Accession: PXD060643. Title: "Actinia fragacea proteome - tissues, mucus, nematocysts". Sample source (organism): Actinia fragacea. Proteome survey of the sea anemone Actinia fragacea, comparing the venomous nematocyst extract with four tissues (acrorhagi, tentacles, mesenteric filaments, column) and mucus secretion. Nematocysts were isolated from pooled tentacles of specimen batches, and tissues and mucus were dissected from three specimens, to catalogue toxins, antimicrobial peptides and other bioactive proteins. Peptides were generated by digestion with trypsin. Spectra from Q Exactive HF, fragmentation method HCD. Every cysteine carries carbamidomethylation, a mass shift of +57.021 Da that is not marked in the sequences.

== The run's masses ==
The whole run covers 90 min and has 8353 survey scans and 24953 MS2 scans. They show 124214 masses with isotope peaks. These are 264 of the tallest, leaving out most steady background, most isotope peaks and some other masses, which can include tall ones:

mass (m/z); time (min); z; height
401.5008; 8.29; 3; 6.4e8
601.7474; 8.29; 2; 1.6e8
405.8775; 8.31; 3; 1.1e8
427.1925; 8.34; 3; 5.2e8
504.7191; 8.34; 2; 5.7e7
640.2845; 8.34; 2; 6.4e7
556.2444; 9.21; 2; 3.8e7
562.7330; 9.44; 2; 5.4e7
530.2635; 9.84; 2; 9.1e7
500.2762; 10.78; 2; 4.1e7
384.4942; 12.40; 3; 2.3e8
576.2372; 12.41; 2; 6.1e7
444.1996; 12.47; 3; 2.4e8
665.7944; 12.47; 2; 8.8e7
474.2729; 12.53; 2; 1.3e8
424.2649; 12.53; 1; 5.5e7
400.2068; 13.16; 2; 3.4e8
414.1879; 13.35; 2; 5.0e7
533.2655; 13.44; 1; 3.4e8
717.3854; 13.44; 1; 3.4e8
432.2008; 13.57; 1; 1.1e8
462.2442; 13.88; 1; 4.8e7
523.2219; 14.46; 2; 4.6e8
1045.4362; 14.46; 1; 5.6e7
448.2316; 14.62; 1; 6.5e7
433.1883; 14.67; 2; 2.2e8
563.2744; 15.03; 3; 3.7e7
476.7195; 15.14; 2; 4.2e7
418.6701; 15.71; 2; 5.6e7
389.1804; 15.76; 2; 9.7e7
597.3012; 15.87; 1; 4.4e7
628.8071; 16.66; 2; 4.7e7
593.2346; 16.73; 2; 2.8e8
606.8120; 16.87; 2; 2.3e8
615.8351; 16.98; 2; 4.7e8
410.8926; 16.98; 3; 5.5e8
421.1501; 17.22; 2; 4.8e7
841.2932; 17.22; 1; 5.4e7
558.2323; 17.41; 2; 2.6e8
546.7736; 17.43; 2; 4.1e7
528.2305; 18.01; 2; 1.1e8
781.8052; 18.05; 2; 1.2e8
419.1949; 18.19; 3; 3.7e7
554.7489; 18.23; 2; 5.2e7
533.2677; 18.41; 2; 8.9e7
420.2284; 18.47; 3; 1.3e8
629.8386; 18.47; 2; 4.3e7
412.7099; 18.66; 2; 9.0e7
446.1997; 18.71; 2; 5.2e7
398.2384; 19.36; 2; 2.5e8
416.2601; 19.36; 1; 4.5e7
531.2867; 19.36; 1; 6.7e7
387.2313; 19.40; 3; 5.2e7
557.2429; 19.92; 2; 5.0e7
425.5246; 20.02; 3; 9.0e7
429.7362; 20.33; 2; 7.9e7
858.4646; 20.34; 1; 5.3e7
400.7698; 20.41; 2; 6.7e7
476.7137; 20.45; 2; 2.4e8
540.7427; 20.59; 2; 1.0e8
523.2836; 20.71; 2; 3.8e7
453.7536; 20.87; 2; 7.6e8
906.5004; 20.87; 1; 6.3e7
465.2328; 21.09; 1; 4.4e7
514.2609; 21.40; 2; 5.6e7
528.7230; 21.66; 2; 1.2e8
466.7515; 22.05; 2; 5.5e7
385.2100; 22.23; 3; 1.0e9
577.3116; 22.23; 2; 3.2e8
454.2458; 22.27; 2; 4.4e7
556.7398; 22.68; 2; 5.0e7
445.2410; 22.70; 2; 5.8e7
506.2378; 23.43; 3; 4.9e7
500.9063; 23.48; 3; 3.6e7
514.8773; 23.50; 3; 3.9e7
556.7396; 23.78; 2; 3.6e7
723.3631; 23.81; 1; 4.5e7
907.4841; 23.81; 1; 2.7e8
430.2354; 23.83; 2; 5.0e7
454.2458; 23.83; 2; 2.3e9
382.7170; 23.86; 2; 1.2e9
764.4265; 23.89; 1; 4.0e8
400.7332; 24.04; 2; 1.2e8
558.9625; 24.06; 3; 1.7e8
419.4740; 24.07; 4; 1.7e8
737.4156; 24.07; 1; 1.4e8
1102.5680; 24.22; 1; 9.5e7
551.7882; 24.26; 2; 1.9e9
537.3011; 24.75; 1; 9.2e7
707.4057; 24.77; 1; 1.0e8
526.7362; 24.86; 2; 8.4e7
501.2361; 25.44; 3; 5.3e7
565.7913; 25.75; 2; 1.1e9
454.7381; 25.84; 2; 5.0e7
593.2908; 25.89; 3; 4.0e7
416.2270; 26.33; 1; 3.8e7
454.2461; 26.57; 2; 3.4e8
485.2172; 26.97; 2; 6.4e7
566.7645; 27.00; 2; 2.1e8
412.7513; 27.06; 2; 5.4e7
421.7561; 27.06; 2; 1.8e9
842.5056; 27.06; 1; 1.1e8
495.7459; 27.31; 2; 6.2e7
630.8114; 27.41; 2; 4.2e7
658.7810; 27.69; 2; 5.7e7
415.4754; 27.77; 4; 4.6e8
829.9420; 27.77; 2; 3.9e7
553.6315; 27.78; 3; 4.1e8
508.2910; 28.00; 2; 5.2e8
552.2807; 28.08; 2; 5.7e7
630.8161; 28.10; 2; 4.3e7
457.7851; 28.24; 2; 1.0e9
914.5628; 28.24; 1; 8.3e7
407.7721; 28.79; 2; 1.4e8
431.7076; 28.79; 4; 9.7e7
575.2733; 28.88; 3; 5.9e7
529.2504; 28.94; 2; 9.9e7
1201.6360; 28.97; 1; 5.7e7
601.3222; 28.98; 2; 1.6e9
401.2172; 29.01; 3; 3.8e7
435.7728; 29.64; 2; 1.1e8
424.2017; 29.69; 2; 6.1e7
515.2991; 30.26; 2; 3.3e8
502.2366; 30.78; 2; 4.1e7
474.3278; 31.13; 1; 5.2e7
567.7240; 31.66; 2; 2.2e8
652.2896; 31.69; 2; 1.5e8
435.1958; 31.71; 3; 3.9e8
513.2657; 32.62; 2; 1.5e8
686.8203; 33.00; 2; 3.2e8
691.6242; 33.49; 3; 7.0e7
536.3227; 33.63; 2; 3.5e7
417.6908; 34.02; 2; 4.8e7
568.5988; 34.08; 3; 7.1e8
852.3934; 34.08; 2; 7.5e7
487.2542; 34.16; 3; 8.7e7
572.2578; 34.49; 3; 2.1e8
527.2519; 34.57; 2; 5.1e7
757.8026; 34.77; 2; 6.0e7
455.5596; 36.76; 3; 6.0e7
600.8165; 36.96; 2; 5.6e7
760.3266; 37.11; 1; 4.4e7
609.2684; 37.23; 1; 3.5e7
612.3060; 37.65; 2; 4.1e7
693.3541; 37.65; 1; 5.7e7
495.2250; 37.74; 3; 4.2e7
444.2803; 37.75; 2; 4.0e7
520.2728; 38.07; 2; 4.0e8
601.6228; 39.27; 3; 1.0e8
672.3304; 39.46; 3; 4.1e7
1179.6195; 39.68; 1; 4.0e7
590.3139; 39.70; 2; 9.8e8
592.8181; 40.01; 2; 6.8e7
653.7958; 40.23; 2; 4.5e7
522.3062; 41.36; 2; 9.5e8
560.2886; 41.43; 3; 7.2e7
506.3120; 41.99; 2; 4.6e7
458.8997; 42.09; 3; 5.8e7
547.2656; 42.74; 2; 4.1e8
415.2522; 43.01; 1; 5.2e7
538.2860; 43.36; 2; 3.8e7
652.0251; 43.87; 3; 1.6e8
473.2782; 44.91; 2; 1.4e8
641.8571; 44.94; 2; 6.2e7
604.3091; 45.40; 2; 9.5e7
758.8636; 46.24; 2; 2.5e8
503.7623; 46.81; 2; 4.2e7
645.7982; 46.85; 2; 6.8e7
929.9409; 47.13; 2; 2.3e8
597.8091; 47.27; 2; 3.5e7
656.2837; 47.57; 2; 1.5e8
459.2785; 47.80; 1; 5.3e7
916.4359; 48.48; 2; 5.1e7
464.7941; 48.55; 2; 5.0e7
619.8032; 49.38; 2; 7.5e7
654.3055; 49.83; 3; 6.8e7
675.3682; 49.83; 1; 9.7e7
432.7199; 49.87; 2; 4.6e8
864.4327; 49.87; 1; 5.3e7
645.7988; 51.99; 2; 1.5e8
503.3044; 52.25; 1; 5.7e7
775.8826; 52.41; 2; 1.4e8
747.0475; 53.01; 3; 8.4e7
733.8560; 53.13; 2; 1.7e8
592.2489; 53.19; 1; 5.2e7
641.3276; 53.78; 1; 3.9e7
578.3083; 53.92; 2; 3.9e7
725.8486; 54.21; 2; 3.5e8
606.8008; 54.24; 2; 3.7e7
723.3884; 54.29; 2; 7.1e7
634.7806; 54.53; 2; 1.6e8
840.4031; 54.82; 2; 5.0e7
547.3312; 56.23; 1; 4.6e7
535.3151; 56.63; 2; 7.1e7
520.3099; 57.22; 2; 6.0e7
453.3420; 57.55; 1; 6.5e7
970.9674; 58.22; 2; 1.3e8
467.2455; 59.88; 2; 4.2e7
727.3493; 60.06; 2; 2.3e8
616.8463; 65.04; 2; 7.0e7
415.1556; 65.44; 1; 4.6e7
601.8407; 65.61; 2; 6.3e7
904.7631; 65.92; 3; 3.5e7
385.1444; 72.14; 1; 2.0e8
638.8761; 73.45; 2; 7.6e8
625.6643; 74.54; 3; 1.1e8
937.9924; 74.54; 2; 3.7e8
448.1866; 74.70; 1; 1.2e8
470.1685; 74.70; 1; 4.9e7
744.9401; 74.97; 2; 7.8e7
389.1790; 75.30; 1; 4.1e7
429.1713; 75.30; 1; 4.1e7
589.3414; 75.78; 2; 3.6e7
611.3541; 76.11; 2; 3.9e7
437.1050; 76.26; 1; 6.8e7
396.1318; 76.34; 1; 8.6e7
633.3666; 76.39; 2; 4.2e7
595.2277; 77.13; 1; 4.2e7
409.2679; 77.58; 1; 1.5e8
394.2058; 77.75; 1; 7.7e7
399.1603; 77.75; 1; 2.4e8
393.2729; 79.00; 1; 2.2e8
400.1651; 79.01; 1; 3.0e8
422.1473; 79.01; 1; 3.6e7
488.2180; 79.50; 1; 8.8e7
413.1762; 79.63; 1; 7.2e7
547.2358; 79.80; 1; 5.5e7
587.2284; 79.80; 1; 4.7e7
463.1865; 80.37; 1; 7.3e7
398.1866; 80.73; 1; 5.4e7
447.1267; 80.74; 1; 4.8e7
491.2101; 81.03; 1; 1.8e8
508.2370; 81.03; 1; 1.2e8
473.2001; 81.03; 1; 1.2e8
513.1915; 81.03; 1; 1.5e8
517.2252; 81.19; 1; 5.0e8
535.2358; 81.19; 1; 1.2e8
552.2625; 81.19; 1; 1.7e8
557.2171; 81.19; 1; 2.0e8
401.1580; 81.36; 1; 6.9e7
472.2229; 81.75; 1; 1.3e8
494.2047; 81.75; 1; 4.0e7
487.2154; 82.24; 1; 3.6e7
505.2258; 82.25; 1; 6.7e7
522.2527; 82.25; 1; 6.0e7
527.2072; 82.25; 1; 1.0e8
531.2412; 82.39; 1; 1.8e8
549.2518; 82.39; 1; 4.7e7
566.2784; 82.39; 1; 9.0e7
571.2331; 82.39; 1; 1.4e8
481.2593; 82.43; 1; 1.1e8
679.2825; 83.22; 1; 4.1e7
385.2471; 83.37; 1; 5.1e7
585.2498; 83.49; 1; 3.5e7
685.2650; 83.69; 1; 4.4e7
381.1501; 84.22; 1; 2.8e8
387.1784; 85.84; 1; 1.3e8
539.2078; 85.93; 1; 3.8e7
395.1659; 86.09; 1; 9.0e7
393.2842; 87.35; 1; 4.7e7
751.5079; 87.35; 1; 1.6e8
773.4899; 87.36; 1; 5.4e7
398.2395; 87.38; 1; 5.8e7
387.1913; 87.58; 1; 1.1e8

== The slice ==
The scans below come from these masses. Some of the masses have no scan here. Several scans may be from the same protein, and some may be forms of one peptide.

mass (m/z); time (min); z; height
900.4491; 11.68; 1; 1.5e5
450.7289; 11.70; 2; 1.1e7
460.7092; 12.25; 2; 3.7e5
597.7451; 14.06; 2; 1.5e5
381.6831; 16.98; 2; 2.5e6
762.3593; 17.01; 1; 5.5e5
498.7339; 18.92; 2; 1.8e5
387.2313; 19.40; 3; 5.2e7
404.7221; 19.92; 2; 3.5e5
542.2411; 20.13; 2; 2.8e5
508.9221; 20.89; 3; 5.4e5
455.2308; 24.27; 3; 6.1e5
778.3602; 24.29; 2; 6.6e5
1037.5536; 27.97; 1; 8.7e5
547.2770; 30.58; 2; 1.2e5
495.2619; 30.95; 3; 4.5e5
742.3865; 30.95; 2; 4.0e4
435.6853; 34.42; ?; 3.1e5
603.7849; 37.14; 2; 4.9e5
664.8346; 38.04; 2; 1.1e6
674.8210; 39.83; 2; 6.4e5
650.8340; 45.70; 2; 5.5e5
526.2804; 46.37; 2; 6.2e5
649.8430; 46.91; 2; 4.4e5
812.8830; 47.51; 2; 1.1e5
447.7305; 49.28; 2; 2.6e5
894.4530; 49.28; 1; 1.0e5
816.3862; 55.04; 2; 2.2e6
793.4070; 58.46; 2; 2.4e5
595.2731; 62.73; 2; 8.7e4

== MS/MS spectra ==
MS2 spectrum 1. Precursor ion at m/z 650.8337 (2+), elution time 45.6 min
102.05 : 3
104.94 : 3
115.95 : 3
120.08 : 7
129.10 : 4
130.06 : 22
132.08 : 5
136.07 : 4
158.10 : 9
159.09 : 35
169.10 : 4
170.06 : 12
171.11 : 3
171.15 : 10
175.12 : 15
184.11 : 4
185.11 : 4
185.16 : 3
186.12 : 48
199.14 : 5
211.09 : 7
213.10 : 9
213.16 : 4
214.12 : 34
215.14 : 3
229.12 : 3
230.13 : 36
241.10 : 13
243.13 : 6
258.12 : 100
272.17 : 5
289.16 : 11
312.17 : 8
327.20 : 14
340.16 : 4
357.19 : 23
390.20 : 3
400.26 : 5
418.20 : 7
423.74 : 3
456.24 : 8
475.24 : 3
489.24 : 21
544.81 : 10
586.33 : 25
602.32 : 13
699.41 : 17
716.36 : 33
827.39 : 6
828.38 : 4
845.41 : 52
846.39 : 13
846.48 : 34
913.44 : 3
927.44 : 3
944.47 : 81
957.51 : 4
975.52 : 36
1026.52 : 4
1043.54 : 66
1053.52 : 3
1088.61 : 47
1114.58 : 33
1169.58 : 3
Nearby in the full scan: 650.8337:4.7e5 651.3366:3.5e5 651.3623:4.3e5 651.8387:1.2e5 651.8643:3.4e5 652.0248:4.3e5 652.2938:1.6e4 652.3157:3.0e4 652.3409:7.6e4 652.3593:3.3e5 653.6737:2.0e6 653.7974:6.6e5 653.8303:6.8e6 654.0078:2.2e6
Matches: no confident match

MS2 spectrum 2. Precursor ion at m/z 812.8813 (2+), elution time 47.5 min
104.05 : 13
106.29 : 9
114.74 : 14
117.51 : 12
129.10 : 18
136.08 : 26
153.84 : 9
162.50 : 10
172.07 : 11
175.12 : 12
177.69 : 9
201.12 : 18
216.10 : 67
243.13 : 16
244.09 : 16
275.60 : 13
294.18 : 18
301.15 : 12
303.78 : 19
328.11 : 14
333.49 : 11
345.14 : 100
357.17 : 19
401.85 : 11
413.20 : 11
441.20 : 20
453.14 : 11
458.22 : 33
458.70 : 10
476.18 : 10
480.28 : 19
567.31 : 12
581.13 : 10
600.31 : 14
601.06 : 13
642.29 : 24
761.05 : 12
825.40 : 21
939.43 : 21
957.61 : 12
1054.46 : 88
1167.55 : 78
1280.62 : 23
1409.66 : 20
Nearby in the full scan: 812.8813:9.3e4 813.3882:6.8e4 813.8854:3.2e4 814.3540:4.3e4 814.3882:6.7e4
Matches:
* TNELIDNEESSVFK	90%
Protein: Uncharacterized protein LOC116296024 (LOC116296024, A0A6P8I4L3, Actinia tenebrosa)
Fragment assignments: b(3) at 345.14 | y(9) at 1054.46 | y(10) at 1167.55 | b(2) at 216.10 | b(4) at 458.22 | y(11) at 1280.62 | y(8) at 939.43 | y(7) at 825.40 | b(4)-NH3 at 441.20 | y(12) at 1409.66 | int NEL at 357.17 | y(4) at 480.28 | y(2) at 294.18 | y(1)-H2O at 129.10 | int EL at 243.13 | int NE at 244.09 | b(3)-NH3 at 328.11 | y(5) at 567.31 | y(7)^2+ at 413.20

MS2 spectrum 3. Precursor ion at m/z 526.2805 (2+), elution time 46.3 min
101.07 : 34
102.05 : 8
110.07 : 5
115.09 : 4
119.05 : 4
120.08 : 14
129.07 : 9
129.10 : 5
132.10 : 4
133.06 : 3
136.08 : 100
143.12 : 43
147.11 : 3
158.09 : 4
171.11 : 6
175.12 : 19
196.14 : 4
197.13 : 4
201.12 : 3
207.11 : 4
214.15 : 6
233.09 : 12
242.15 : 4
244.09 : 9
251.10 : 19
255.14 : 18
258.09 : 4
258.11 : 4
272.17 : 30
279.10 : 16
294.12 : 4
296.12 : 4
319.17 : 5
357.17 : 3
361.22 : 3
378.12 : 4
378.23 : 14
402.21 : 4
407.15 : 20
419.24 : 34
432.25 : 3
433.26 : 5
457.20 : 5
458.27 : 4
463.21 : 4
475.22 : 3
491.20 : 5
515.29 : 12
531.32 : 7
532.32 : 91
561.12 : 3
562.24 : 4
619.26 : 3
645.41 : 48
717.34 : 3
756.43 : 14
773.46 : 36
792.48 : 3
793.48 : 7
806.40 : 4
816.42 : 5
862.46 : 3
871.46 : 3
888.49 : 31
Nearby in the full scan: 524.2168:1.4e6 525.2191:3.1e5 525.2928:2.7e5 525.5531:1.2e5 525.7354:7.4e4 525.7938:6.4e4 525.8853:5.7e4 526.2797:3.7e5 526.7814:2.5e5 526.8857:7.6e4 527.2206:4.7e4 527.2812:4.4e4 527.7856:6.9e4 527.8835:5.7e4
Matches:
* YDQILFPR	99%
Protein: Uncharacterized protein LOC116307677 (LOC116307677, A0A6P8J7L6, Actinia tenebrosa)
Fragment assignments: imm. Y at 136.08 | y(4) at 532.32 | y(5) at 645.41 | y(6) at 773.46 | y(3) at 419.24 | imm. Q at 101.07 | y(7) at 888.49 | y(2) at 272.17 | b(3) at 407.15 | a(2) at 251.10 | y(1) at 175.12 | y(2)-NH3 at 255.14 | b(2) at 279.10 | imm. F at 120.08 | y(6)-NH3 at 756.43 | y(4)-NH3 at 515.29 | int DQ at 244.09 | int QI-CO at 214.15 | y(1)-NH3 at 158.09 | int QI at 242.15 | y(3)-NH3 at 402.21 | int DQI at 357.17 | y(7)-NH3 at 871.46
Probable second peptide in the scan: GAEFIVLGSR/2 at m/z 524.79, with b(2) at 129.07 | b(3) at 258.11 | y(3) at 319.17 | y(4) at 432.25 | y(5) at 531.32

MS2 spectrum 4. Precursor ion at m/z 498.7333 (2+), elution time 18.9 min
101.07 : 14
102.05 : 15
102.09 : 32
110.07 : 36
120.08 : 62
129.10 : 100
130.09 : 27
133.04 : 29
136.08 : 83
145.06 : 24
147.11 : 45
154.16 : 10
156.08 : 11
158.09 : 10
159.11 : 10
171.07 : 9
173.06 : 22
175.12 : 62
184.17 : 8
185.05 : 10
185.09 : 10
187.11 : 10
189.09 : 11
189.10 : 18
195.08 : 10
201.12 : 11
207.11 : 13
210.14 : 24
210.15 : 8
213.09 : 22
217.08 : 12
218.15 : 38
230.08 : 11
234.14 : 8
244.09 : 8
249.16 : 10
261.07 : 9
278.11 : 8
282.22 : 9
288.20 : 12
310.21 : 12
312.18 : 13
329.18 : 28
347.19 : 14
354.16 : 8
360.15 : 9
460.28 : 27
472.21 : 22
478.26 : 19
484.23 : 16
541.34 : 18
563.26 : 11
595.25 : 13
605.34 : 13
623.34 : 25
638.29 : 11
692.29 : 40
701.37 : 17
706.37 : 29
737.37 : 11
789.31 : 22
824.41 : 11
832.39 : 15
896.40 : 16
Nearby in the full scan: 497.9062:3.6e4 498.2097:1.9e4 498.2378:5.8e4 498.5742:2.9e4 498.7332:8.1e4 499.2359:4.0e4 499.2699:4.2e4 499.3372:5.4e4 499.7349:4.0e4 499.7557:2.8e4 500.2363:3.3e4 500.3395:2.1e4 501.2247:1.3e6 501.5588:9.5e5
Matches:
* DGSNYIEAK	99%
Protein: Calretinin-like isoform X1 (LOC116306418, A0A6P8IY05, Actinia tenebrosa)
Fragment assignments: y(1)-H2O at 129.10 | imm. Y at 136.08 | y(1) at 147.11 | y(2) at 218.15 | y(3)-H2O at 329.18 | y(4) at 460.28 | y(1)-NH3 at 130.09 | y(5) at 623.34 | a(2) at 145.06 | b(2) at 173.06 | imm. E at 102.05 | y(3) at 347.19 | y(5)^2+ at 312.18 | y(2)-NH3 at 201.12 | y(6) at 737.37 | y(7) at 824.41

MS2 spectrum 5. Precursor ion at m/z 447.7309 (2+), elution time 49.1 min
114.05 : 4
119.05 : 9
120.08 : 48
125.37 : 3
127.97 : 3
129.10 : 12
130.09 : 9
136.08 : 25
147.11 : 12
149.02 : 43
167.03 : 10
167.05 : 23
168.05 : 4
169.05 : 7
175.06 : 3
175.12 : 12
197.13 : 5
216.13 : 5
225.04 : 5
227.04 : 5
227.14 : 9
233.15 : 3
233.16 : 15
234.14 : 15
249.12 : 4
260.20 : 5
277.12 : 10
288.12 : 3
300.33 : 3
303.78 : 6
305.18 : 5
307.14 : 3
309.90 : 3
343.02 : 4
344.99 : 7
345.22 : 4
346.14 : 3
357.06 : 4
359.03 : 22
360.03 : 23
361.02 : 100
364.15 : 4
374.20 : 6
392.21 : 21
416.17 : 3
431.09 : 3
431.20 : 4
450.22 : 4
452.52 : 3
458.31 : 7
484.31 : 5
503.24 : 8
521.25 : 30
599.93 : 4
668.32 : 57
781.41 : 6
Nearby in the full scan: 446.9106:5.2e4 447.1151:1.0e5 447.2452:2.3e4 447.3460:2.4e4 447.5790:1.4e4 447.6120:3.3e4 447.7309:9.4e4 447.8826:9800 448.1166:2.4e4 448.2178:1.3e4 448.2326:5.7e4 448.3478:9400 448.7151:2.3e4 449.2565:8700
Matches:
* [Acetyl]-ALFESASK	99%
Protein: Uncharacterized protein LOC116293405 (LOC116293405, A0A6P8HNS4, Actinia tenebrosa)
Fragment assignments: y(6) at 668.32 | imm. F at 120.08 | y(5) at 521.25 | y(4) at 392.21 | y(2) at 234.14 | y(1)-H2O at 129.10 | y(1) at 147.11 | b(2) at 227.14 | y(1)-NH3 at 130.09 | b(4) at 503.24 | y(7) at 781.41 | b(3) at 374.20 | y(3) at 305.18 | y(2)-H2O at 216.13 | int FES at 364.15 | b(1) at 114.05 | int FES-H2O at 346.14 | int ESA at 288.12

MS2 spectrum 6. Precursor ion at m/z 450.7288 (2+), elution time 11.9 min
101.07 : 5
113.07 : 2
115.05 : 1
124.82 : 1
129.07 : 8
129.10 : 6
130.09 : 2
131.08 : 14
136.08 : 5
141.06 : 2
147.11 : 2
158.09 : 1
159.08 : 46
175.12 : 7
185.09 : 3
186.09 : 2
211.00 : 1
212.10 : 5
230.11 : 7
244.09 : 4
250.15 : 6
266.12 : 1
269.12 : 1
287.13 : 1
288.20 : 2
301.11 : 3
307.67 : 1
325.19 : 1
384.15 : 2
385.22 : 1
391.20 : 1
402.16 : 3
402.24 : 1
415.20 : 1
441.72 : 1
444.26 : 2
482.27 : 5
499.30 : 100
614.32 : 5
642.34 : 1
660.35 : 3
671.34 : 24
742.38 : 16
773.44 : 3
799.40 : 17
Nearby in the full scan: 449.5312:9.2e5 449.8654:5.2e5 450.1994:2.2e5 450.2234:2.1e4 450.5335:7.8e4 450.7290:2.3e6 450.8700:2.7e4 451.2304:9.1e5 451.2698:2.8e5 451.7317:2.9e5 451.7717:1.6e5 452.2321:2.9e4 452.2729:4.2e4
Matches:
* TGAGDPNIR	99%
Protein: Neurotrypsin-like (LOC116287824, A0A6P8H497, Actinia tenebrosa)
Fragment assignments: y(4) at 499.30 | b(2) at 159.08 | y(6) at 671.34 | y(8) at 799.40 | y(7) at 742.38 | a(2) at 131.08 | int GA at 129.07 | b(3) at 230.11 | y(1) at 175.12 | y(4)^2+ at 250.15 | b(3)-H2O at 212.10 | y(4)-NH3 at 482.27 | int GA-CO at 101.07 | y(5) at 614.32 | int AGD at 244.09 | int GAGD at 301.11 | b(5) at 402.16 | b(2)-H2O at 141.06 | int GAG at 186.09 | b(5)-H2O at 384.15 | y(2) at 288.20 | y(8)-H2O^2+ at 391.20 | y(3) at 402.24 | p-H2O^2+ at 441.72 | b(4) at 287.13 | b(4)-H2O at 269.12 | y(5)^2+ at 307.67 | y(3)-NH3 at 385.22 | int PNI at 325.19 | y(1)-NH3 at 158.09

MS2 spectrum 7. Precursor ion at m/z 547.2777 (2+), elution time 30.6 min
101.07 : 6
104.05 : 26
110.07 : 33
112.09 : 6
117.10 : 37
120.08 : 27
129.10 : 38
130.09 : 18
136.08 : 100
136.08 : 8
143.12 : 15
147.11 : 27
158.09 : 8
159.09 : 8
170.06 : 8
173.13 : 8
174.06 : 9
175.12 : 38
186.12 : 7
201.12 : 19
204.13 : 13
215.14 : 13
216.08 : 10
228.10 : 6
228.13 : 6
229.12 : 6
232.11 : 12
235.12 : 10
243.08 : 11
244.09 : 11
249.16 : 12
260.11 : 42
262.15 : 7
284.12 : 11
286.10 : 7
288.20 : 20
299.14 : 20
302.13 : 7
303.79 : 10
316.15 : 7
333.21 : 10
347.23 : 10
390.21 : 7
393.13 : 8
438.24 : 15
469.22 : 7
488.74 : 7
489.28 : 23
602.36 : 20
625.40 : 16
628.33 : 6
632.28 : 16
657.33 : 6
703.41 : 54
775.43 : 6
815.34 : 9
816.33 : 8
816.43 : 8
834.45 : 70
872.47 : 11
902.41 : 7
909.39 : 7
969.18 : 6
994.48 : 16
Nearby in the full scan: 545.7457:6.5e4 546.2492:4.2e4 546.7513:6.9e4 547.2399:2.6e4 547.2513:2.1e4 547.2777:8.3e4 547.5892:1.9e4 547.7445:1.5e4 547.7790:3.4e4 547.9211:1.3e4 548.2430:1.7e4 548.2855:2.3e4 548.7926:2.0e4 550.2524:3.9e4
Matches:
* VCMTLVQSR	99%
Protein: 26S proteasome non-ATPase regulatory subunit 1 (LOC116295565, A0A6P8I2Z3, Actinia tenebrosa)
Fragment assignments: y(7) at 834.45 | y(6) at 703.41 | b(2) at 260.11 | y(1) at 175.12 | imm. M at 104.05 | y(4) at 489.28 | y(5) at 602.36 | y(8) at 994.48 | a(2) at 232.11 | y(1)-NH3 at 158.09 | y(7)-H2O at 816.43 | int CMT at 393.13 | b(8)-NH3 at 902.41 | y(2) at 262.15 | y(3) at 390.21 | y(8)-H2O^2+ at 488.74 | imm. Q at 101.07 | imm. R-NH3 at 112.09

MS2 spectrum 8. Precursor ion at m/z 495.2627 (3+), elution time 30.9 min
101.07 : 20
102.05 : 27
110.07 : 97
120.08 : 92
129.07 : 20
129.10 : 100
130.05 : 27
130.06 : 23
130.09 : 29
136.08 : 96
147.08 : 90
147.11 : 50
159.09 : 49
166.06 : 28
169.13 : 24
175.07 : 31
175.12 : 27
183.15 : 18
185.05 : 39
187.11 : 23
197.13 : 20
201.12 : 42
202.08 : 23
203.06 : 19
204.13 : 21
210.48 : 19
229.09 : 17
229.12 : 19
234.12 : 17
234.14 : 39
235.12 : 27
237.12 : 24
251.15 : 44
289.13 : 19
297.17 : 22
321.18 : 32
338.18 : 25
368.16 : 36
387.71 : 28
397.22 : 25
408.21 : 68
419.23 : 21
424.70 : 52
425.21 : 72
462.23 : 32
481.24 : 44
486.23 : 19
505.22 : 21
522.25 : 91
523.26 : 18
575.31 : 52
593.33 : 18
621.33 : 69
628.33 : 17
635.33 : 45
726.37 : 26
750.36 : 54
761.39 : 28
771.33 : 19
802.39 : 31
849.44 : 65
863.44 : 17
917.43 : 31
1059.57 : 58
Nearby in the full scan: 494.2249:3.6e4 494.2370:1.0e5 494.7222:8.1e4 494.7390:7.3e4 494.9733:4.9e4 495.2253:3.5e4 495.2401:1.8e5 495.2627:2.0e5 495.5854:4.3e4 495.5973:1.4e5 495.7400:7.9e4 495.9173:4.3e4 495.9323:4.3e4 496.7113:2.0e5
Matches:
* SSLHPVLDLNSSSK	99%
Protein: Uncharacterized protein LOC116293405 (LOC116293405, A0A6P8HNS4, Actinia tenebrosa)
Fragment assignments: y(1)-H2O at 129.10 | imm. H at 110.07 | y(5) at 522.25 | a(2) at 147.08 | b(4) at 425.21 | b(6) at 621.33 | y(4) at 408.21 | b(8) at 849.44 | y(10) at 1059.57 | y(7) at 750.36 | y(1) at 147.11 | y(6) at 635.33 | y(2) at 234.14 | y(3) at 321.18 | b(2) at 175.07 | y(1)-NH3 at 130.09 | int SLH at 338.18 | a(4) at 397.22 | y(5)-NH3 at 505.22 | a(6) at 593.33 | y(8) at 863.44

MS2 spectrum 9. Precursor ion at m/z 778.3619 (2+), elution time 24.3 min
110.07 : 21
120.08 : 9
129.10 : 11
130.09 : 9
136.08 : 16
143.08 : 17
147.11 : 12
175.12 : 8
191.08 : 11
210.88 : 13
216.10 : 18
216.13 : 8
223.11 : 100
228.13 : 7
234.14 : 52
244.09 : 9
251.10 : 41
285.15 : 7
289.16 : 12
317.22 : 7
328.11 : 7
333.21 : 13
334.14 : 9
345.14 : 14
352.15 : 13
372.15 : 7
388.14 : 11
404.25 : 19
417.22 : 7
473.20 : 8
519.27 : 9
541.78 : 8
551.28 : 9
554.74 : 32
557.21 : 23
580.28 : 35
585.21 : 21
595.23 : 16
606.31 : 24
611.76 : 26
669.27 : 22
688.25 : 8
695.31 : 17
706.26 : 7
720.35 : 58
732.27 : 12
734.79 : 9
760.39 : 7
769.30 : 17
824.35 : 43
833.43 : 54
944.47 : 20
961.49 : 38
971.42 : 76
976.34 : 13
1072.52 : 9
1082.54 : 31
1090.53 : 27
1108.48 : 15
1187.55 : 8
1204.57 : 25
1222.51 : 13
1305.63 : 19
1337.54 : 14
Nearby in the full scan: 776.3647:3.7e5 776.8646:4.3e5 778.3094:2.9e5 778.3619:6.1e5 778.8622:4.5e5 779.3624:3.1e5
Matches:
* SYTNEQLNSDAVSK	99%
Protein: peptidylprolyl isomerase (LOC116303842, A0A6P8ISL5, Actinia tenebrosa)
Fragment assignments: a(2) at 223.11 | y(7) at 720.35 | y(8) at 833.43 | y(2) at 234.14 | b(2) at 251.10 | y(9) at 961.49 | y(10) at 1090.53 | y(11) at 1204.57 | y(6) at 606.31 | y(9)-NH3 at 944.47 | y(12) at 1305.63 | y(4) at 404.25 | int TN at 216.10 | imm. Y at 136.08 | b(5) at 595.23 | int TNE at 345.14 | b(3) at 352.15 | y(3) at 333.21 | y(1) at 147.11 | int NSDA at 388.14 | y(1)-H2O at 129.10 | b(3)-H2O at 334.14 | y(5) at 519.27 | int NE at 244.09 | y(10)-H2O at 1072.52 | y(1)-NH3 at 130.09 | int TNEQ at 473.20 | y(2)-H2O at 216.13 | y(11)-NH3 at 1187.55 | y(8)^2+ at 417.22 | b(6)-NH3 at 706.26 | int LN at 228.13 | int NEQ at 372.15

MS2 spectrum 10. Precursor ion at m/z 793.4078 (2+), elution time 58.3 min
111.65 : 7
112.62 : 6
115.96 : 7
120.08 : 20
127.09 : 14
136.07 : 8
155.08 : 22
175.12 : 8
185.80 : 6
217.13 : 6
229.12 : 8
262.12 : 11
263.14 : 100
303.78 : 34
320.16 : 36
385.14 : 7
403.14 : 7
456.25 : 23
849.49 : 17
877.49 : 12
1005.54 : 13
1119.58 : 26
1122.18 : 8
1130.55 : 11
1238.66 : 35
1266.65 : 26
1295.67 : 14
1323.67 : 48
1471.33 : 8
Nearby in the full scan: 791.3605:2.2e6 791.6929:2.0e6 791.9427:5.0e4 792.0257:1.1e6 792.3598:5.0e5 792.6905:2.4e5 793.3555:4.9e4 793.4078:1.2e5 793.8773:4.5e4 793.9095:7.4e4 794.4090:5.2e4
Matches:
* VEARPPNIQNFGPF	99%
Protein: Fibronectin type III domain-containing protein-like (LOC116286544, A0A6P8GZP3, Actinia tenebrosa)
Fragment assignments: y(2) at 263.14 | b(12) at 1323.67 | y(3) at 320.16 | a(11) at 1238.66 | b(11) at 1266.65 | b(10) at 1119.58 | b(4) at 456.25 | int GP at 155.08 | imm. F at 120.08 | a(8) at 849.49 | int GP-CO at 127.09 | a(12) at 1295.67 | b(9) at 1005.54 | b(8) at 877.49 | y(10) at 1130.55 | int NF at 262.12 | b(2) at 229.12

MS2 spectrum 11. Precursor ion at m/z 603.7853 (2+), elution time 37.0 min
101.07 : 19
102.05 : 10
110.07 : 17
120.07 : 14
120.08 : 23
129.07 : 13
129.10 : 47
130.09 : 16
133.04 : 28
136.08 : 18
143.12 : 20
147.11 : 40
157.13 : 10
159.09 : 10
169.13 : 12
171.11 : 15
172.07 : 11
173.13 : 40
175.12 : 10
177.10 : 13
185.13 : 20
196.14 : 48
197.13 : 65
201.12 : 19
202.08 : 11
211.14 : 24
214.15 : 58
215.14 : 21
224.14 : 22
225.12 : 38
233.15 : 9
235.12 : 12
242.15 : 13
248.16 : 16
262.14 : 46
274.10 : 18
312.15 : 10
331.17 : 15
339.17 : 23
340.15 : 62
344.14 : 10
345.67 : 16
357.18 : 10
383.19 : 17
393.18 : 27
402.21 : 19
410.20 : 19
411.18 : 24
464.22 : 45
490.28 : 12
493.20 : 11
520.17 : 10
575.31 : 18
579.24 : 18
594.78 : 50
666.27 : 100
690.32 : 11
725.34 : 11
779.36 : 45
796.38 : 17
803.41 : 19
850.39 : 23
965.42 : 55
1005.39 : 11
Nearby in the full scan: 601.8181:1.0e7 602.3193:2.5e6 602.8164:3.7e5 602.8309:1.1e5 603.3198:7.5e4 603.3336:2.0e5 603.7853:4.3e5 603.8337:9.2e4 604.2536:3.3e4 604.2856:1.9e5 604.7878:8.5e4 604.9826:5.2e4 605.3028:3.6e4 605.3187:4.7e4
Matches:
* QLDAISDAMDK	99%
Protein: a variant or close relative of Uncharacterized protein LOC116300823 (LOC116300823, A0A6P8IFX5, Actinia tenebrosa)
Fragment assignments: y(6) at 666.27 | b(3)-NH3 at 340.15 | a(2) at 214.15 | y(9) at 965.42 | p-H2O^2+ at 594.78 | y(1)-H2O at 129.10 | y(2) at 262.14 | y(4) at 464.22 | y(7) at 779.36 | y(1) at 147.11 | int IS-CO at 173.13 | b(2)-NH3 at 225.12 | y(3) at 393.18 | b(4)-NH3 at 411.18 | b(3)-H2O at 339.17 | y(8) at 850.39 | b(2)-H2O at 224.14 | int AI at 185.13 | a(1) at 101.07 | b(4)-H2O at 410.20 | int IS at 201.12 | y(5) at 579.24 | int SDA at 274.10 | b(8)-H2O at 796.38 | y(1)-NH3 at 130.09 | b(2) at 242.15 | b(7)-H2O at 725.34 | b(3) at 357.18 | int AI-CO at 157.13

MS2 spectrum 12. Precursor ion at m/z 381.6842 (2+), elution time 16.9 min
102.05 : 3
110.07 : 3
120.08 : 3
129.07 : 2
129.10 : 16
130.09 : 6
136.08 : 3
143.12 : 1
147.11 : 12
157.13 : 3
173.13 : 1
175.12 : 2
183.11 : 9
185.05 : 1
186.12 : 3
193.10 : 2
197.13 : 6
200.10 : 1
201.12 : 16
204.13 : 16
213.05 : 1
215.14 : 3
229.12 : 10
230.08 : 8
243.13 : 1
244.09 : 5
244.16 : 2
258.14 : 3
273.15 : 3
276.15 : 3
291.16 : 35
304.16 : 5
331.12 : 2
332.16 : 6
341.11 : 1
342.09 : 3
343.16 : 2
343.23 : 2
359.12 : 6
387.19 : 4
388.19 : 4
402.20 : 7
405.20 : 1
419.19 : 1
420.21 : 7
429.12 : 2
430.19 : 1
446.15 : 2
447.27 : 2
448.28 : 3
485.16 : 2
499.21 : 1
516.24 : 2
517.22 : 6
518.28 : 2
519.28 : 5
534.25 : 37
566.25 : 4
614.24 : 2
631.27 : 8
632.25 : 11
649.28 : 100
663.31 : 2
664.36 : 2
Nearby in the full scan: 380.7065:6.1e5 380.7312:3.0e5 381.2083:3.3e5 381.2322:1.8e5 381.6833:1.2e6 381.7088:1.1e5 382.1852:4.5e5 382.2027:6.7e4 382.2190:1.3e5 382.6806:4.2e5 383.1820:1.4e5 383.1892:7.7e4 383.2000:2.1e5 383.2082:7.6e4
Matches:
* LDNSDAK	90%
Protein: TNF receptor-associated factor 2-like (LOC116304828, A0A6P8IWZ7, Actinia tenebrosa)
Fragment assignments: y(6) at 649.28 | y(5) at 534.25 | y(1)-H2O at 129.10 | a(2) at 201.12 | y(1) at 147.11 | y(6)-NH3 at 632.25 | b(2) at 229.12 | int DN at 230.08 | y(6)-H2O at 631.27 | y(4) at 420.21 | y(4)-H2O at 402.20 | y(1)-NH3 at 130.09 | y(5)-NH3 at 517.22 | b(3) at 343.16 | y(5)-H2O at 516.24 | b(4) at 430.19

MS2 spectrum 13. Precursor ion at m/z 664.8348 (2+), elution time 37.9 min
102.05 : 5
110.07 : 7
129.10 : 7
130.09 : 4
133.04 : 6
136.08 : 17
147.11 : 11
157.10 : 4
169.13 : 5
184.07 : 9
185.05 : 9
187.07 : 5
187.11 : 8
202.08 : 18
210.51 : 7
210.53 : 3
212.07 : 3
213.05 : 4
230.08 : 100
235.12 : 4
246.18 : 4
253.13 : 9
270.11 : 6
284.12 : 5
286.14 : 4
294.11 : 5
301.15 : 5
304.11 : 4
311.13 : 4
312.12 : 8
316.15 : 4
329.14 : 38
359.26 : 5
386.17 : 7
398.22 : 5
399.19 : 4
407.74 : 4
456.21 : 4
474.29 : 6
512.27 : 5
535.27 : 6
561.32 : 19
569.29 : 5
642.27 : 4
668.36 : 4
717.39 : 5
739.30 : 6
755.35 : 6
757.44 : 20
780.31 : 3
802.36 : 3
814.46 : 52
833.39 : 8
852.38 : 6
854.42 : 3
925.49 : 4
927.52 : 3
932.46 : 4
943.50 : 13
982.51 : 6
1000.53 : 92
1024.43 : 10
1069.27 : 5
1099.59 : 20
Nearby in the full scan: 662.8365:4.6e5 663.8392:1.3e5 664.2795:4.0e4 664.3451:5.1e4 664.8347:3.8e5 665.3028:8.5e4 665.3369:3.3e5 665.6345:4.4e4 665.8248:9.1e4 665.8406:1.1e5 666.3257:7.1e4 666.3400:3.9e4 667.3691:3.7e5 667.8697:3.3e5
Matches:
* NDVGEGPVSDIVK	99%
Protein: Fibronectin type III domain-containing protein-like (LOC116286544, A0A6P8GZP3, Actinia tenebrosa)
Fragment assignments: b(2) at 230.08 | y(10) at 1000.53 | y(8) at 814.46 | b(3) at 329.14 | y(7) at 757.44 | y(11) at 1099.59 | y(5) at 561.32 | a(2) at 202.08 | y(9) at 943.50 | y(1) at 147.11 | int VS at 187.11 | b(3)-NH3 at 312.12 | y(1)-H2O at 129.10 | b(4) at 386.17 | y(10)-H2O at 982.51 | y(4) at 474.29 | imm. E at 102.05 | y(3) at 359.26 | a(3) at 301.15 | int EGP at 284.12 | int PVSDI at 512.27 | int GE at 187.07 | int SDI at 316.15 | int PVSD at 399.19 | int VG at 157.10 | y(9)-H2O at 925.49 | y(1)-NH3 at 130.09 | b(3)-H2O at 311.13 | b(2)-NH3 at 213.05 | int VGE at 286.14 | y(8)^2+ at 407.74 | y(2) at 246.18 | b(2)-H2O at 212.07

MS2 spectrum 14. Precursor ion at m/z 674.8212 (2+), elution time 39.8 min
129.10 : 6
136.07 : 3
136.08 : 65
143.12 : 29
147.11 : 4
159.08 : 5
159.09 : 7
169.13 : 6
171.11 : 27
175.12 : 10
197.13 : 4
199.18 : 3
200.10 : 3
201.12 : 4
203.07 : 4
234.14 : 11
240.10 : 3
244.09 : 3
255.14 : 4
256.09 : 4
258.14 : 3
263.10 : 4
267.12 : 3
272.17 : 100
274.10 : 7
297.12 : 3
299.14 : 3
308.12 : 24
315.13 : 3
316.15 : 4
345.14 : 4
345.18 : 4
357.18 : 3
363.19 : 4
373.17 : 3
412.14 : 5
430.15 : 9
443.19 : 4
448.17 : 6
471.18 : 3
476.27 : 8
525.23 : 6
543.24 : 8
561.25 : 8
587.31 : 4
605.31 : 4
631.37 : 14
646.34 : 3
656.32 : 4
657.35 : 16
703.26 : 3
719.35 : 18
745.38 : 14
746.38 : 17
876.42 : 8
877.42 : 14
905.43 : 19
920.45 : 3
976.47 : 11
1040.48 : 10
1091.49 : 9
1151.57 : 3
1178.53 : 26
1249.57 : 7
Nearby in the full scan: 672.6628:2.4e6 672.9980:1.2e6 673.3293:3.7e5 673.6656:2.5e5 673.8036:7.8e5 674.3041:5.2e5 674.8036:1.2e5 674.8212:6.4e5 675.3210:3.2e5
Matches:
* VASDAWNELESK	99%
Protein: N(G),N(G)-dimethylarginine dimethylaminohydrolase 1-like (LOC116297031, A0A6P8I8P1, Actinia tenebrosa)
Fragment assignments: a(2) at 143.12 | b(2) at 171.11 | y(10) at 1178.53 | y(7) at 905.43 | y(6) at 719.35 | y(8) at 976.47 | y(2) at 234.14 | y(9) at 1091.49 | y(4) at 476.27 | int ASD at 274.10 | imm. W at 159.09 | y(11) at 1249.57 | y(1)-H2O at 129.10 | int ASDA at 345.14 | y(3)-H2O at 345.18 | y(1) at 147.11 | y(5)-H2O at 587.31 | y(3) at 363.19 | int ASD-H2O at 256.09 | y(5) at 605.31 | b(4) at 373.17 | int NEL at 357.18 | b(3) at 258.14

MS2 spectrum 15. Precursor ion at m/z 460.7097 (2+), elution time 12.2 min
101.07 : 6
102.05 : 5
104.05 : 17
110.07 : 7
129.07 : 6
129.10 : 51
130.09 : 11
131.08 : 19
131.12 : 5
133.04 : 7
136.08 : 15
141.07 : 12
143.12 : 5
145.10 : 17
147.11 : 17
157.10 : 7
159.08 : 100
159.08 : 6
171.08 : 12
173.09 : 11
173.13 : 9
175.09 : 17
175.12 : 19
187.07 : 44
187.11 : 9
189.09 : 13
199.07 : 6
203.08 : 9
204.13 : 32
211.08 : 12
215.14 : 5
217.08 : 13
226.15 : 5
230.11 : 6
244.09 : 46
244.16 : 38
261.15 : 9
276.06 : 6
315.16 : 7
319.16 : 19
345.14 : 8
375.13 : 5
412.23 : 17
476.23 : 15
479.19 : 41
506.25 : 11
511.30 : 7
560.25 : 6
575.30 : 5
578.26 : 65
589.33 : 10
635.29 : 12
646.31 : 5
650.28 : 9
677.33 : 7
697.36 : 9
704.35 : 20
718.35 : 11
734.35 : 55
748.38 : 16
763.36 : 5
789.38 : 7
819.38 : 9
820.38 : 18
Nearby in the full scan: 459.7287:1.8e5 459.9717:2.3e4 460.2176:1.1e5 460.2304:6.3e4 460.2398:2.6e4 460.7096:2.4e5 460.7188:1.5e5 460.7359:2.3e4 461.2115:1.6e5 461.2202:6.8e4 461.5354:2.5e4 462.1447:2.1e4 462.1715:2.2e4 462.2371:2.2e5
Matches:
* DAGVVCDGK	99%
Protein: Neurotrypsin-like (LOC116287824, A0A6P8H497, Actinia tenebrosa)
Fragment assignments: a(2) at 159.08 | y(5) at 578.26 | y(7) at 734.35 | y(1)-H2O at 129.10 | b(3) at 244.09 | b(2) at 187.07 | y(4) at 479.19 | y(2) at 204.13 | y(3) at 319.16 | y(1) at 147.11 | y(1)-NH3 at 130.09 | y(2)-NH3 at 187.11 | int GV at 157.10 | imm. C(cam) at 133.04 | y(6) at 677.33 | int CD at 276.06 | int AG at 129.07 | y(5)-H2O at 560.25 | int AG-CO at 101.07 | int VCD at 375.13

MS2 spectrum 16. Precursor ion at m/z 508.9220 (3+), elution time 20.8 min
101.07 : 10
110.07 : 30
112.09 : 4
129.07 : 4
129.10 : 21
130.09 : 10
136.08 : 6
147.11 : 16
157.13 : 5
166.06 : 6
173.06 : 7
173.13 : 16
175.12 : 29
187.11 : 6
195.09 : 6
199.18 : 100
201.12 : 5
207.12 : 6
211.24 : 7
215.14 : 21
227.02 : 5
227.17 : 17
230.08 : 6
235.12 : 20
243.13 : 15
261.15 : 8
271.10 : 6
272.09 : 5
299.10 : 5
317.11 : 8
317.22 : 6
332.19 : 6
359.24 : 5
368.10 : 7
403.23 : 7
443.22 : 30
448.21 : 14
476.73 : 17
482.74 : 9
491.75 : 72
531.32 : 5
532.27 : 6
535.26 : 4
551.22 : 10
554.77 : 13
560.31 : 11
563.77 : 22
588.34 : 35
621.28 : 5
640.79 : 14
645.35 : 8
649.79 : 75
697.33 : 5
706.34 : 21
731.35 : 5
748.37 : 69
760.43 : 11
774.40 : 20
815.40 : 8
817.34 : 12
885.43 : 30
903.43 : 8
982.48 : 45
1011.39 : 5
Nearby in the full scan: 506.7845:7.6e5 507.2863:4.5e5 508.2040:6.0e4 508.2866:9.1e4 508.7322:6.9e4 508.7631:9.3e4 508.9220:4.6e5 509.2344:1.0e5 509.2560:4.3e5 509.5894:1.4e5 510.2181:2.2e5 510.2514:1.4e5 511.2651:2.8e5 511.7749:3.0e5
Matches:
* IIGDGSPHCGTAAVR[Methyl]	30%
Protein: Protein LONG AFTER FAR-RED 3-like (LOC116297301, A0A6P8I8H4, Actinia tenebrosa), if the peptide is right
Fragment assignments: a(2) at 199.18 | y(13)^2+ at 649.79 | y(9)^2+ at 491.75 | y(7) at 748.37 | y(9) at 982.48 | y(6) at 588.34 | y(8) at 885.43 | imm. H at 110.07 | y(8)^2+ at 443.22 | y(11)^2+ at 563.77 | y(14)^2+ at 706.34 | int PH at 235.12 | b(2) at 227.17 | y(13)-H2O^2+ at 640.79 | y(11)-H2O^2+ at 554.77 | y(9)-H2O^2+ at 482.74 | int GDGS at 317.11 | int GD at 173.06 | int PH-CO at 207.12 | int GDG at 230.08 | y(14)-H2O^2+ at 697.33 | y(5) at 531.32 | y(7)-NH3 at 731.35 | y(3) at 359.24 | y(12)^2+ at 621.28 | y(10)^2+ at 535.26

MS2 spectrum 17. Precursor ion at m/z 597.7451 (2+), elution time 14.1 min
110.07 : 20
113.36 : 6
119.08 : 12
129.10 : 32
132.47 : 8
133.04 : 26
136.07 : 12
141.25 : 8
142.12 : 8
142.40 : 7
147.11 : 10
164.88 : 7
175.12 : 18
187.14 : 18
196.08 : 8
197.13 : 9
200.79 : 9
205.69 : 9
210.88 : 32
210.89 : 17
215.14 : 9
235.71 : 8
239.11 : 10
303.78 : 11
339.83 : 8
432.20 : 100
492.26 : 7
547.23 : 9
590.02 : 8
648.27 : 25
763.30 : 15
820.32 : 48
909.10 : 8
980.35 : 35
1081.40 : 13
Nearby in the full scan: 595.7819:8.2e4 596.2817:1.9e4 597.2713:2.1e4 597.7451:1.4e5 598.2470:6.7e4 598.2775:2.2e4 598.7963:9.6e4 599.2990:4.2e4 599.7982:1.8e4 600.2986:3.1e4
Matches:
* ITCGDTDPCR	99%
Protein: Phospholipase A2 (LOC116306936, A0A6P8J0E5, Actinia tenebrosa)
Fragment assignments: y(3) at 432.20 | y(7) at 820.32 | y(8) at 980.35 | imm. C(cam) at 133.04 | b(6) at 648.27 | y(1) at 175.12 | a(2) at 187.14 | b(7) at 763.30 | y(9) at 1081.40 | y(4) at 547.23 | b(2) at 215.14 | b(2)-H2O at 197.13

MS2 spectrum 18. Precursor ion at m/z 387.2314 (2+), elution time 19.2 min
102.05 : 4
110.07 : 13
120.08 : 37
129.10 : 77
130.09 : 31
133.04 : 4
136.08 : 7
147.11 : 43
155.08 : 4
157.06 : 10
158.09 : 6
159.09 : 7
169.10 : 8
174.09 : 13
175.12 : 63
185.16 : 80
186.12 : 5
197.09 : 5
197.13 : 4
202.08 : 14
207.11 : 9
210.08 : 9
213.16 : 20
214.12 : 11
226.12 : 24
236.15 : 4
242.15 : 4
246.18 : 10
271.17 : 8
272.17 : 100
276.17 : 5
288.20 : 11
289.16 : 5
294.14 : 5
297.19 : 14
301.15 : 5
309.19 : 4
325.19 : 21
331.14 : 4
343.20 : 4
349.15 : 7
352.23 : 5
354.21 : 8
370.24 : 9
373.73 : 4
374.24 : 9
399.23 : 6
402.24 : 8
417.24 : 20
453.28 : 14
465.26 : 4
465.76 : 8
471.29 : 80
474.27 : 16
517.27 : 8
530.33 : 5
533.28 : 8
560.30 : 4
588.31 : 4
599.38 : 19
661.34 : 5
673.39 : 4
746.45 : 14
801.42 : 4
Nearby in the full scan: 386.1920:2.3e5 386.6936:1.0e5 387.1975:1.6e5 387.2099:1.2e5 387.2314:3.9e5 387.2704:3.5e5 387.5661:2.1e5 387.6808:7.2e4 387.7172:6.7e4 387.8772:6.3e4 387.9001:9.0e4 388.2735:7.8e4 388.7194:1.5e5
Matches: unidentified

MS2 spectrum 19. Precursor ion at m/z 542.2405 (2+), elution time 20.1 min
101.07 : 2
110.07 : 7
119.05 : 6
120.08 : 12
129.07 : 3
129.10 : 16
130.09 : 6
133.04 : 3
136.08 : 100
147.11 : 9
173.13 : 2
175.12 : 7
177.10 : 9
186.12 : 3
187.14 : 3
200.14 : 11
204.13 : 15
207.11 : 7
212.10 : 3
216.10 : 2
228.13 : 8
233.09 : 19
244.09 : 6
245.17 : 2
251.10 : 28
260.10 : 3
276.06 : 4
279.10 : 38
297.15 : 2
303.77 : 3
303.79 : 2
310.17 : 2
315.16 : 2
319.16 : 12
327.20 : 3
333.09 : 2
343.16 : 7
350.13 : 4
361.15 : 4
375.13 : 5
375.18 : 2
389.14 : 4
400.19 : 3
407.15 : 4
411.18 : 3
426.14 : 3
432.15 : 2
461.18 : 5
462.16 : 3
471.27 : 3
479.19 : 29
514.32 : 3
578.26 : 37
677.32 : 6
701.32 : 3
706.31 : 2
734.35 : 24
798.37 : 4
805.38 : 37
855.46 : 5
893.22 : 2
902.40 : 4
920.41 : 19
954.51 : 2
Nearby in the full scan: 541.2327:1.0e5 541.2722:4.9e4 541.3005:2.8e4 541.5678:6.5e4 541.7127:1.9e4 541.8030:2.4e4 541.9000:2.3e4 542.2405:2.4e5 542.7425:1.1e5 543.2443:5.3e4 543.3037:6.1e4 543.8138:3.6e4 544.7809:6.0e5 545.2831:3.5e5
Against scan 15, this peptide measures about 163.06 Da heavier. Shared peaks include scan 15's y(1), y(2), y(3), y(4), y(5), y(6) and y(7). Shifted by that mass: that scan's b(2) to 350.13 (b(3) here), b(3) to 407.15 (b(4) here).
Matches:
* YDAGVVCDGK	99%
Protein: Neurotrypsin-like (LOC116287824, A0A6P8H497, Actinia tenebrosa)
Fragment assignments: imm. Y at 136.08 | b(2) at 279.10 | y(5) at 578.26 | y(8) at 805.38 | y(4) at 479.19 | a(2) at 251.10 | y(7) at 734.35 | y(9) at 920.41 | y(1)-H2O at 129.10 | y(2) at 204.13 | y(3) at 319.16 | y(1) at 147.11 | int AGV at 228.13 | int DAGV at 343.16 | int DAG at 244.09 | y(1)-NH3 at 130.09 | y(6) at 677.32 | y(4)-H2O at 461.18 | int VCD at 375.13 | b(3) at 350.13 | b(4) at 407.15 | int CD at 276.06 | y(9)-H2O at 902.40 | b(4)-H2O at 389.14 | int AGVV at 327.20 | y(4)-NH3 at 462.16 | y(2)-H2O at 186.12 | int AG at 129.07 | int VC at 260.10 | imm. C(cam) at 133.04 | int VCDG at 432.15 | int AG-CO at 101.07 | int CDG at 333.09

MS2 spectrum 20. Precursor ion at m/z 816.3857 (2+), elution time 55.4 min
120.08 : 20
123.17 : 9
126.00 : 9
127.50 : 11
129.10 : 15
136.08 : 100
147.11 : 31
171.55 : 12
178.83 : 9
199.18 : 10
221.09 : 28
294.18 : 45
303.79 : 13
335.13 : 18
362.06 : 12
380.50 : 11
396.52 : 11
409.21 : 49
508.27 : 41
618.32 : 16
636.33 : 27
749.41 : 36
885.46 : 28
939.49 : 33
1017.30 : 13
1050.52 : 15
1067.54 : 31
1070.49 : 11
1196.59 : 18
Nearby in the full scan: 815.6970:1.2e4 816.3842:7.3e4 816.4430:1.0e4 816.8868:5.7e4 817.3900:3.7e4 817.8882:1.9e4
Matches: unassigned

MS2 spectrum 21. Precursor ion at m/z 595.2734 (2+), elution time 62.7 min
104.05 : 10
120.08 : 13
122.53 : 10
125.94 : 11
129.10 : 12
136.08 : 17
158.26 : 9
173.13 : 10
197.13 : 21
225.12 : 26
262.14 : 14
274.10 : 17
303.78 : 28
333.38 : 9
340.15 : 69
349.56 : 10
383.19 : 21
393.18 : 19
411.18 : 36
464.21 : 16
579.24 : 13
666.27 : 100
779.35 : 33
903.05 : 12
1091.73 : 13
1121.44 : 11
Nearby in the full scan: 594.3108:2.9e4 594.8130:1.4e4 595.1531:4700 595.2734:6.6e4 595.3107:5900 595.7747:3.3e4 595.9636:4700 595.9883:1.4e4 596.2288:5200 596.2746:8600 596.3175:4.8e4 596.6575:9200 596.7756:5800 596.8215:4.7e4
Against scan 11, the neutral mass is about 17.02 Da lighter. Shared peaks include scan 11's y(2), y(3), y(4), y(5), y(6) and y(7). Moved by the same mass: scan 11's b(2) to 225.12, b(3) to 340.15.
Matches:
* [Gln->pyro-Glu]-QLDAISDAMDK	99%
Protein: a variant or close relative of Uncharacterized protein LOC116300823 (LOC116300823, A0A6P8IFX5, Actinia tenebrosa)
Fragment assignments: y(6) at 666.27 | b(3) at 340.15 | b(4) at 411.18 | y(7) at 779.35 | b(2) at 225.12 | a(2) at 197.13 | a(4) at 383.19 | y(3) at 393.18 | int SDA at 274.10 | y(4) at 464.21 | y(2) at 262.14 | y(5) at 579.24 | y(1)-H2O at 129.10 | imm. M at 104.05

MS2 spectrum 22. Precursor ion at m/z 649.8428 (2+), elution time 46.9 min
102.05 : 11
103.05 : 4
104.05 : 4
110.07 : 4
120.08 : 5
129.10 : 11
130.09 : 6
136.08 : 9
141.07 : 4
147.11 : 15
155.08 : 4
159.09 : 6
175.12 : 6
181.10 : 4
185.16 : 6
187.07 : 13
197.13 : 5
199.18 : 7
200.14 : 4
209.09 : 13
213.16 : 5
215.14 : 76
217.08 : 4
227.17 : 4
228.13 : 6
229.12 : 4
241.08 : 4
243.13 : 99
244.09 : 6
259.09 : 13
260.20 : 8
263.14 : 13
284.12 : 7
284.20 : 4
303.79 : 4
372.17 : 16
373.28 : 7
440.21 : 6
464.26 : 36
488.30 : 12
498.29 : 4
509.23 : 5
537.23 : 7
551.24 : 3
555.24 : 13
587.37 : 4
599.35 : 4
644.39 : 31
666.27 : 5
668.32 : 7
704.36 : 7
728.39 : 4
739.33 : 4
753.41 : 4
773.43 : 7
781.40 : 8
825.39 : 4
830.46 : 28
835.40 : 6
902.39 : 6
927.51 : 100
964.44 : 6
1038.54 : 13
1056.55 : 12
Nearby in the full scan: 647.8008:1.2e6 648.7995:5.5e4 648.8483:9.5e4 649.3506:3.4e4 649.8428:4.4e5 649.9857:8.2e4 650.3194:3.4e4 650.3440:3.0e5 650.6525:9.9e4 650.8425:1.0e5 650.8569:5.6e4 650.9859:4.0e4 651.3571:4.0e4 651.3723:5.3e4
Matches:
* LEEPGEGVDLLK	99%
Protein: N(G),N(G)-dimethylarginine dimethylaminohydrolase 1-like (LOC116297031, A0A6P8I8P1, Actinia tenebrosa)
Fragment assignments: y(9) at 927.51 | b(2) at 243.13 | a(2) at 215.14 | y(9)^2+ at 464.26 | y(6) at 644.39 | y(8) at 830.46 | b(3) at 372.17 | y(1) at 147.11 | int GE at 187.07 | int PGEGVD at 555.24 | int EE at 259.09 | y(10)-H2O at 1038.54 | y(10) at 1056.55 | y(4) at 488.30 | imm. E at 102.05 | y(1)-H2O at 129.10 | y(2) at 260.20 | y(3) at 373.28 | int LL-CO at 199.18 | y(7) at 773.43 | int EPG at 284.12 | int GEG at 244.09 | y(1)-NH3 at 130.09 | int PGEGV at 440.21 | int EE-H2O at 241.08 | y(5) at 587.37 | int DL at 229.12 | int PG at 155.08 | int LL at 227.17

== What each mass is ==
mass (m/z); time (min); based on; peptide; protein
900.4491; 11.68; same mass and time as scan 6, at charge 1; TGAGDPNIR; Neurotrypsin-like (A0A6P8H497)
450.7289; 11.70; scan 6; TGAGDPNIR; Neurotrypsin-like (A0A6P8H497)
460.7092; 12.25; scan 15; DAGVVCDGK; Neurotrypsin-like (A0A6P8H497)
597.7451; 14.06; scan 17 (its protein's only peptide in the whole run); ITCGDTDPCR; Phospholipase A2 (A0A6P8J0E5) (rests on one peptide)
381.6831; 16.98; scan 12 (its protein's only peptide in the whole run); LDNSDAK; TNF receptor-associated factor 2-like (A0A6P8IWZ7) (rests on one peptide)
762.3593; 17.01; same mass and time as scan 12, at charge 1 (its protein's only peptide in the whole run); LDNSDAK; TNF receptor-associated factor 2-like (A0A6P8IWZ7) (rests on one peptide)
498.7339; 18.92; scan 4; DGSNYIEAK; Calretinin-like isoform X1 (A0A6P8IY05)
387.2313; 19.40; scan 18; unknown; -
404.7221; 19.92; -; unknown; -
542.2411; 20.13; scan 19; YDAGVVCDGK; Neurotrypsin-like (A0A6P8H497)
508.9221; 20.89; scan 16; IIGDGSPHCGTAAVR[Methyl] (only a guess); Protein LONG AFTER FAR-RED 3-like (A0A6P8I8H4), if the peptide is right
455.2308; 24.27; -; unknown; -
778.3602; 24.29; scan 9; SYTNEQLNSDAVSK; peptidylprolyl isomerase (A0A6P8ISL5)
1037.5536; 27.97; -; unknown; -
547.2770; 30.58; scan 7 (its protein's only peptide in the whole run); VCMTLVQSR; 26S proteasome non-ATPase regulatory subunit 1 (A0A6P8I2Z3) (rests on one peptide)
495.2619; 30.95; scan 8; SSLHPVLDLNSSSK; Uncharacterized protein LOC116293405 (A0A6P8HNS4)
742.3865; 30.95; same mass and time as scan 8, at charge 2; SSLHPVLDLNSSSK; Uncharacterized protein LOC116293405 (A0A6P8HNS4)
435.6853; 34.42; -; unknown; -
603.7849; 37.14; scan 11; QLDAISDAMDK; a variant or close relative of Uncharacterized protein LOC116300823 (A0A6P8IFX5)
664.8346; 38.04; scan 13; NDVGEGPVSDIVK; Fibronectin type III domain-containing protein-like (A0A6P8GZP3)
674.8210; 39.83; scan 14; VASDAWNELESK; N(G),N(G)-dimethylarginine dimethylaminohydrolase 1-like (A0A6P8I8P1)
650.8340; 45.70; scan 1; unknown; -
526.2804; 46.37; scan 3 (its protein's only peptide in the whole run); YDQILFPR; Uncharacterized protein LOC116307677 (A0A6P8J7L6) (rests on one peptide)
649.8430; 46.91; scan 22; LEEPGEGVDLLK; N(G),N(G)-dimethylarginine dimethylaminohydrolase 1-like (A0A6P8I8P1)
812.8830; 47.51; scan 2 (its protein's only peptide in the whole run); TNELIDNEESSVFK; Uncharacterized protein LOC116296024 (A0A6P8I4L3) (rests on one peptide)
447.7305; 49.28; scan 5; [Acetyl]-ALFESASK; Uncharacterized protein LOC116293405 (A0A6P8HNS4)
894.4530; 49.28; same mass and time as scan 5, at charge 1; [Acetyl]-ALFESASK; Uncharacterized protein LOC116293405 (A0A6P8HNS4)
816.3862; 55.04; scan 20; unknown; -
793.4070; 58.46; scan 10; VEARPPNIQNFGPF; Fibronectin type III domain-containing protein-like (A0A6P8GZP3)
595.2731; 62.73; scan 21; [Gln->pyro-Glu]-QLDAISDAMDK; a variant or close relative of Uncharacterized protein LOC116300823 (A0A6P8IFX5)

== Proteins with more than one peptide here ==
- Scans 5 and 8: 2 peptides of Uncharacterized protein LOC116293405 (LOC116293405, A0A6P8HNS4, Actinia tenebrosa). These scans cover residues 2-9 and 18-31 of its 468 residues.
- Scans 6, 15 and 19: 3 peptides of Neurotrypsin-like (LOC116287824, A0A6P8H497, Actinia tenebrosa). These scans cover residues 121-139 of its 295 residues.
- Scans 10 and 13: 2 peptides of Fibronectin type III domain-containing protein-like (LOC116286544, A0A6P8GZP3, Actinia tenebrosa). These scans cover residues 438-451 and 816-828 of its 1283 residues.
- Scans 14 and 22: 2 peptides of N(G),N(G)-dimethylarginine dimethylaminohydrolase 1-like (LOC116297031, A0A6P8I8P1, Actinia tenebrosa). These scans cover residues 26-37 and 186-197 of its 267 residues.